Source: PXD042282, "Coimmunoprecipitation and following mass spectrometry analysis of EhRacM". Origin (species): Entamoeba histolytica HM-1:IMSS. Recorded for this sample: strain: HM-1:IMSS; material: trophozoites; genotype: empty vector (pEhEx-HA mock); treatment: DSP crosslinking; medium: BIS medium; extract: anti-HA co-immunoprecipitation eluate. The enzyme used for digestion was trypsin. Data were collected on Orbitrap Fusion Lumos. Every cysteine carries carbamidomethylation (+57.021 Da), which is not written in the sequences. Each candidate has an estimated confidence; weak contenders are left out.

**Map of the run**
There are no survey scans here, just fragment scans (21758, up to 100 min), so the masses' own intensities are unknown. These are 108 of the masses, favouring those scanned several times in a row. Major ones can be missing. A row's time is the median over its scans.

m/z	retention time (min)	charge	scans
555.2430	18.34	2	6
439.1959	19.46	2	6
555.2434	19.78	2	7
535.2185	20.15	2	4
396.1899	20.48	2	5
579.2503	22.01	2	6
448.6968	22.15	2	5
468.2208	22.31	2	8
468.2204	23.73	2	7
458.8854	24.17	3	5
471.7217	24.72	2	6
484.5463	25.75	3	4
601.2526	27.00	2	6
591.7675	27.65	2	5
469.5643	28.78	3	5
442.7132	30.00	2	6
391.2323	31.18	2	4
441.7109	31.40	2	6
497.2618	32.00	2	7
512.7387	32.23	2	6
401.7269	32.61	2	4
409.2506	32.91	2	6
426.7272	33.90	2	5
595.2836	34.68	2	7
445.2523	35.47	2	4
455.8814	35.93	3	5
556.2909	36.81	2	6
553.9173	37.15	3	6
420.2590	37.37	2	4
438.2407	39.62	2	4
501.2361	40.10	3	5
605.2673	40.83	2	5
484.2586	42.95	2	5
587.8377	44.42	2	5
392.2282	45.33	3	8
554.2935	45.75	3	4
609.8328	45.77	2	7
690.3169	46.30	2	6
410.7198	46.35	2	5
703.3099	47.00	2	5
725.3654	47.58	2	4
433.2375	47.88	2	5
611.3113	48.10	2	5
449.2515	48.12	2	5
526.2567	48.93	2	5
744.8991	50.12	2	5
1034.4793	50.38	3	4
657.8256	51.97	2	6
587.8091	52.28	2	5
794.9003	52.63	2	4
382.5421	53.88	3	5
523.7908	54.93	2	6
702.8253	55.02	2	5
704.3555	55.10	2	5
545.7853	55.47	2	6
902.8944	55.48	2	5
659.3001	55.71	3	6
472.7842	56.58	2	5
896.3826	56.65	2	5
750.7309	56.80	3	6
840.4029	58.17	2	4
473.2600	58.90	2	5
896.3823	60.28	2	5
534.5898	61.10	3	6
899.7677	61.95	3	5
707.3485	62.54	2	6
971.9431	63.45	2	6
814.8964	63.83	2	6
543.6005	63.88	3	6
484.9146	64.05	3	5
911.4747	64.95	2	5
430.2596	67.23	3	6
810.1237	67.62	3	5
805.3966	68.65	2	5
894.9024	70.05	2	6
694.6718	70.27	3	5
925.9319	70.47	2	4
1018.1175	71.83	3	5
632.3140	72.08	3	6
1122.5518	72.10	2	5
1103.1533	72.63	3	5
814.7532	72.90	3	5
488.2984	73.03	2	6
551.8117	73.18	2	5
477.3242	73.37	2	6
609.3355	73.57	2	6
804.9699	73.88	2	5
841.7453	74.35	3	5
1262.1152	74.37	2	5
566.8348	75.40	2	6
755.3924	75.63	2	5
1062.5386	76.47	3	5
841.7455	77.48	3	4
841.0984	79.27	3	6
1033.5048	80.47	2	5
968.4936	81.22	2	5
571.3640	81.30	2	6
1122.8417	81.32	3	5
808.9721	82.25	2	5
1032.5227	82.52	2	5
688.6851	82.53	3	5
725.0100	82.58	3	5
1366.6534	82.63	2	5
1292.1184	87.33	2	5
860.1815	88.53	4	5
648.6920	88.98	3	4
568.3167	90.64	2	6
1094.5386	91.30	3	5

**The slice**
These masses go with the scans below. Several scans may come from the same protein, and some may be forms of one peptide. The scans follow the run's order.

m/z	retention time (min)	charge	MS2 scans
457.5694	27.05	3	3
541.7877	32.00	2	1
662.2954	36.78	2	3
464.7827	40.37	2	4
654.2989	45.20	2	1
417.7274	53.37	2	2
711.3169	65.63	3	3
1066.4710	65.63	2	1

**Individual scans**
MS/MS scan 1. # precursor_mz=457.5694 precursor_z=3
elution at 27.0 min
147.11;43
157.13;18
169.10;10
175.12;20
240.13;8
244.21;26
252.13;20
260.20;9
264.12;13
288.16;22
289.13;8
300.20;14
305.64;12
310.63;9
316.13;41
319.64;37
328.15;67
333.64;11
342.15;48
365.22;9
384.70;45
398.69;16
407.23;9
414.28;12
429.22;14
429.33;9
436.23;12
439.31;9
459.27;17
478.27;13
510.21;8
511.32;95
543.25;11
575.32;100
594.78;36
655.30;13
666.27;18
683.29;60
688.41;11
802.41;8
Proposed peptide: CKEQHLPAM[Oxidation]IK
Confidence: confident
Source protein: Ribosomal protein L10, putative (EHI_044810, C4LTA0)
Assigned peaks:
147.11,y1
260.20,y2
288.16,y5 2+
289.13,b2
316.13,internal-PAM[Oxidation]
333.64,b5-NH3 2+
342.15,b5 2+
398.69,b6 2+
407.23,y3
429.22,internal-LPAM[Oxidation]
436.23,parent-CH4SO 3+
478.27,y4
511.32,y5-CH4SO
575.32,y5
655.30,a5
666.27,b5-NH3
683.29,b5
688.41,y6

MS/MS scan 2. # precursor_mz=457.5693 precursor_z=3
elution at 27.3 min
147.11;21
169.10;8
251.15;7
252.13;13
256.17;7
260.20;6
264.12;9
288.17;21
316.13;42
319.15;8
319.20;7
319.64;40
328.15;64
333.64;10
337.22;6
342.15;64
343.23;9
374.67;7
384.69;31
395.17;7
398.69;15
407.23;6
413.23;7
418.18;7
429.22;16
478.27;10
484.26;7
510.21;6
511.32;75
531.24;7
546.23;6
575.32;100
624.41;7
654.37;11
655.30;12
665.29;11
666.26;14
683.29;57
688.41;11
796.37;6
The same precursor as scan 1 and at about the same time. Recurring here: scan 1's b6 2+, y1, y2, y3, y4, y5, y5 2+ and y6.
Proposed peptide: CKEQHLPAM[Oxidation]IK
Confidence: confident
Source protein: Ribosomal protein L10, putative (EHI_044810, C4LTA0)
Assigned peaks:
147.11,y1
169.10,internal-PA
251.15,internal-HL
256.17,y5-CH4SO 2+
260.20,y2
288.17,y5 2+
316.13,internal-PAM[Oxidation]
333.64,b5-NH3 2+
342.15,b5 2+
343.23,y3-CH4SO
395.17,internal-EQH
398.69,b6 2+
407.23,y3
418.18,b3
429.22,internal-LPAM[Oxidation]
478.27,y4
511.32,y5-CH4SO
546.23,b4
575.32,y5
624.41,y6-CH4SO
655.30,a5
666.26,b5-NH3
683.29,b5
688.41,y6
796.37,b6

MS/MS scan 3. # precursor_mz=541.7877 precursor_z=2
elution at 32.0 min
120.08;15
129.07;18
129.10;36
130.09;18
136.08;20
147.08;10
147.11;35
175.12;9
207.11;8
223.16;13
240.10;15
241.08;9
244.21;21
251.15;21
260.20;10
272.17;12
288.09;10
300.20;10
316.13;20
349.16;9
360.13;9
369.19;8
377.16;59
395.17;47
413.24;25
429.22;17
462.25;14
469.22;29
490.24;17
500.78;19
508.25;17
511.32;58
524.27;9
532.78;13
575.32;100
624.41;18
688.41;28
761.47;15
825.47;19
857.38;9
Against scan 2, the neutral mass is about 288.13 Da lighter. Recurring here: scan 2's y1, y2, y5 and y6. Moved by the same mass: scan 2's b5 to 395.17 (b3 here), b6 to 508.25 (b4 here).
Proposed peptide: EQHLPAM[Oxidation]IK
Confidence: confident
Source protein: Ribosomal protein L10, putative (EHI_044810, C4LTA0)
Assigned peaks:
129.10,y1-H2O
130.09,y1-NH3
147.11,y1
223.16,internal-HL-CO
240.10,b2-H2O
241.08,b2-NH3
251.15,internal-HL
260.20,y2
316.13,internal-PAM[Oxidation]
377.16,b3-H2O
395.17,b3
413.24,y7 2+
429.22,internal-LPAM[Oxidation]
490.24,b4-H2O
508.25,b4
511.32,y5-CH4SO
532.78,parent-H2O 2+
575.32,y5
624.41,y6-CH4SO
688.41,y6
761.47,y7-CH4SO
825.47,y7

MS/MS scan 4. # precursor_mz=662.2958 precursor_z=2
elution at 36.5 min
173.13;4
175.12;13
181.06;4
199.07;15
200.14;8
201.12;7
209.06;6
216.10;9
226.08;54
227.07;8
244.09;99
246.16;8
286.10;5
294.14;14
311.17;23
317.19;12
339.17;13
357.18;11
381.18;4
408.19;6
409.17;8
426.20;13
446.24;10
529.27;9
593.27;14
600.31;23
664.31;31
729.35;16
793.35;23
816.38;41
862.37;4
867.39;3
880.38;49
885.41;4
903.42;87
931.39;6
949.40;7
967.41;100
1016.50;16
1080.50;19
Proposed peptide: ENISSEAM[Oxidation]EAAR
Confidence: confident
Source protein: Ribosomal protein L10, putative (EHI_044810, C4LTA0)
Assigned peaks:
173.13,internal-IS-CO
175.12,y1
201.12,internal-IS
216.10,a2
226.08,b2-H2O
227.07,b2-NH3
244.09,b2
246.16,y2
317.19,y3
339.17,b3-H2O
357.18,b3
426.20,b4-H2O
446.24,y4
529.27,y5-CH4SO
593.27,y5
600.31,y6-CH4SO
664.31,y6
729.35,y7-CH4SO
793.35,y7
816.38,y8-CH4SO
862.37,y8-H2O
880.38,y8
903.42,y9-CH4SO
949.40,y9-H2O
967.41,y9
1016.50,y10-CH4SO
1080.50,y10

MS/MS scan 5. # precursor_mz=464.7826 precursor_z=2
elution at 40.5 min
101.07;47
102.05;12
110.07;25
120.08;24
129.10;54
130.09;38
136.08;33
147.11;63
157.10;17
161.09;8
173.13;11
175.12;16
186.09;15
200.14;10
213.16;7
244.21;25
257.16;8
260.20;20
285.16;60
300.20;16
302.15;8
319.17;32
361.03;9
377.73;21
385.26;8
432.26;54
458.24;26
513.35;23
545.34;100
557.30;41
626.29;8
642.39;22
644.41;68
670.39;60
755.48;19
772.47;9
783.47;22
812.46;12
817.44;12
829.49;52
Proposed peptide: VGQVLISGR
Confidence: confident
Source protein: Ribosomal protein L10, putative (EHI_044810, C4LTA0)
Assigned peaks:
101.07,imm(Q)
129.10,a2
157.10,b2
175.12,y1
186.09,internal-GQ
213.16,internal-VL
257.16,a3
285.16,b3
302.15,y3-NH3
319.17,y3
377.73,y7-H2O 2+
432.26,y4
545.34,y5
644.41,y6
772.47,y7
812.46,y8-NH3
829.49,y8

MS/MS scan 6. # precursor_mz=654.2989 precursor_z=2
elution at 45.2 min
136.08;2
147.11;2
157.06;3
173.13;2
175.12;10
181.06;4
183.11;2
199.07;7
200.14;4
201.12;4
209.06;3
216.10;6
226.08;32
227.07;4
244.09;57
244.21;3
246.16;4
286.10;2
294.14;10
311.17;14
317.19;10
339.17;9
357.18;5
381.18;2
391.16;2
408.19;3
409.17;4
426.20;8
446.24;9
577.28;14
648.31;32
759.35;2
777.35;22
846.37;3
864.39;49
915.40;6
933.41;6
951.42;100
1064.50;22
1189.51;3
Relative to scan 4, the neutral mass is about 15.99 Da lighter. Recurring here: scan 4's b2, b3, y1, y2, y3 and y4. Shifted by that mass: that scan's y5 to 577.28, y6 to 648.31, y7 to 777.35, y8 to 864.39, y9 to 951.42.
Proposed peptide: ENISSEAMEAAR
Confidence: confident
Source protein: Ribosomal protein L10, putative (EHI_044810, C4LTA0)
Assigned peaks:
173.13,internal-IS-CO
175.12,y1
183.11,internal-IS-H2O
201.12,internal-IS
216.10,a2
226.08,b2-H2O
227.07,b2-NH3
244.09,b2
246.16,y2
317.19,y3
339.17,b3-H2O
357.18,b3
426.20,b4-H2O
446.24,y4
577.28,y5
648.31,y6
759.35,y7-H2O
777.35,y7
846.37,y8-H2O
864.39,y8
933.41,y9-H2O
951.42,y9
1064.50,y10

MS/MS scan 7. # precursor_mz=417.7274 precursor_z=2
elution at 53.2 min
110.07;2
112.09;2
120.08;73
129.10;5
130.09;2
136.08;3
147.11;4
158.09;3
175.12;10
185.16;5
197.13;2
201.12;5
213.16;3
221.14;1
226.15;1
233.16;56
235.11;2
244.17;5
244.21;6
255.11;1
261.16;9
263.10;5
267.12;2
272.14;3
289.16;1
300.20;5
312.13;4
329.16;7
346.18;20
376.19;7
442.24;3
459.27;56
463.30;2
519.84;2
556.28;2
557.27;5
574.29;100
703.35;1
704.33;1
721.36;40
Proposed peptide: LFDIGNR
Confidence: confident
Source protein: Ribosomal protein L10, putative (EHI_044810, C4LTA0)
Assigned peaks:
112.09,imm(R-NH3)
120.08,imm(F)
158.09,y1-NH3
175.12,y1
233.16,a2
235.11,internal-FD-CO
261.16,b2
263.10,internal-FD
272.14,y2-NH3
289.16,y2
329.16,y3-NH3
346.18,y3
376.19,b3
442.24,y4-NH3
459.27,y4
556.28,y5-H2O
557.27,y5-NH3
574.29,y5
703.35,y6-H2O
704.33,y6-NH3
721.36,y6

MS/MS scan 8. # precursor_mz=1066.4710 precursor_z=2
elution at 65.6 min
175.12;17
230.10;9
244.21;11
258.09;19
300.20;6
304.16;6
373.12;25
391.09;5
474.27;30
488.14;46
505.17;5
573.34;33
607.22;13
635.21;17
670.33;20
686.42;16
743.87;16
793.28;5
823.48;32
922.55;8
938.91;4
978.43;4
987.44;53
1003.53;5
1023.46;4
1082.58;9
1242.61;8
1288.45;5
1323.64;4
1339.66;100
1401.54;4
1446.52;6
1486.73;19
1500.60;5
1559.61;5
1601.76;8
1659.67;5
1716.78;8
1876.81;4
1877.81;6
Proposed peptide: SAPCDDFPCCVHIVGLER
Confidence: confident
Source protein: Ribosomal protein L10, putative (EHI_044810, C4LTA0)
Assigned peaks:
175.12,y1
230.10,internal-PC-CO
258.09,internal-PC
304.16,y2
373.12,internal-PCD
391.09,internal-CDD
474.27,y4
488.14,internal-PCDD
573.34,y5
635.21,internal-PCDDF
670.33,y11 2+
686.42,y6
743.87,y12 2+
793.28,b7
823.48,y7
922.55,y8
938.91,y15 2+
978.43,y16-H2O 2+
987.44,y16 2+
1082.58,y9
1242.61,y10
1339.66,y11
1446.52,b12
1486.73,y12
1559.61,b13
1601.76,y13
1716.78,y14
1876.81,y15
1877.81,y15 iso1

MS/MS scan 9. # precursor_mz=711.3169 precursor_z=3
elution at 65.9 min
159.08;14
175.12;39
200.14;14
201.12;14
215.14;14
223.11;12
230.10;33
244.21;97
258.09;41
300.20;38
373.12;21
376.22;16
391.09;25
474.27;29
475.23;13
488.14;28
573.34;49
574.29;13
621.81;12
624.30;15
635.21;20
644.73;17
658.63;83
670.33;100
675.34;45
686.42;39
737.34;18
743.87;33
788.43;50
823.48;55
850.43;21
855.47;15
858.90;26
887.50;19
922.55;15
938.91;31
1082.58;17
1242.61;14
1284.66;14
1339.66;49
The same neutral mass as scan 8, in a different charge state and at about the same time. Shared peaks include scan 8's y7, y8, y9, y10, y11, y11 2+, y12 2+ and y15 2+.
Proposed peptide: SAPCDDFPCCVHIVGLER
Confidence: confident
Source protein: Ribosomal protein L10, putative (EHI_044810, C4LTA0)
Assigned peaks:
159.08,b2
175.12,y1
230.10,internal-PC-CO
258.09,internal-PC
373.12,internal-PCD
391.09,internal-CDD
474.27,y4
488.14,internal-PCDD
573.34,y5
621.81,y10 2+
635.21,internal-PCDDF
658.63,y16 3+
670.33,y11 2+
686.42,y6
743.87,y12 2+
823.48,y7
858.90,y14 2+
922.55,y8
938.91,y15 2+
1082.58,y9
1242.61,y10
1339.66,y11

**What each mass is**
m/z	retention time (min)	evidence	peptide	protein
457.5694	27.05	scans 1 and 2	CKEQHLPAM[Oxidation]IK	Ribosomal protein L10, putative (C4LTA0)
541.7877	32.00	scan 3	EQHLPAM[Oxidation]IK	Ribosomal protein L10, putative (C4LTA0)
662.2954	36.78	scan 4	ENISSEAM[Oxidation]EAAR	Ribosomal protein L10, putative (C4LTA0)
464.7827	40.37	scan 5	VGQVLISGR	Ribosomal protein L10, putative (C4LTA0)
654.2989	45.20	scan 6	ENISSEAMEAAR	Ribosomal protein L10, putative (C4LTA0)
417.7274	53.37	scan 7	LFDIGNR	Ribosomal protein L10, putative (C4LTA0)
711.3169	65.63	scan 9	SAPCDDFPCCVHIVGLER	Ribosomal protein L10, putative (C4LTA0)
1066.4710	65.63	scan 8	SAPCDDFPCCVHIVGLER	Ribosomal protein L10, putative (C4LTA0)

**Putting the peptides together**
- Scans 1, 2, 3, 4, 5, 6, 7, 8 and 9: 6 peptides of Ribosomal protein L10, putative (EHI_044810, C4LTA0). These scans cover residues 33-69 and 131-150 of its 210 residues.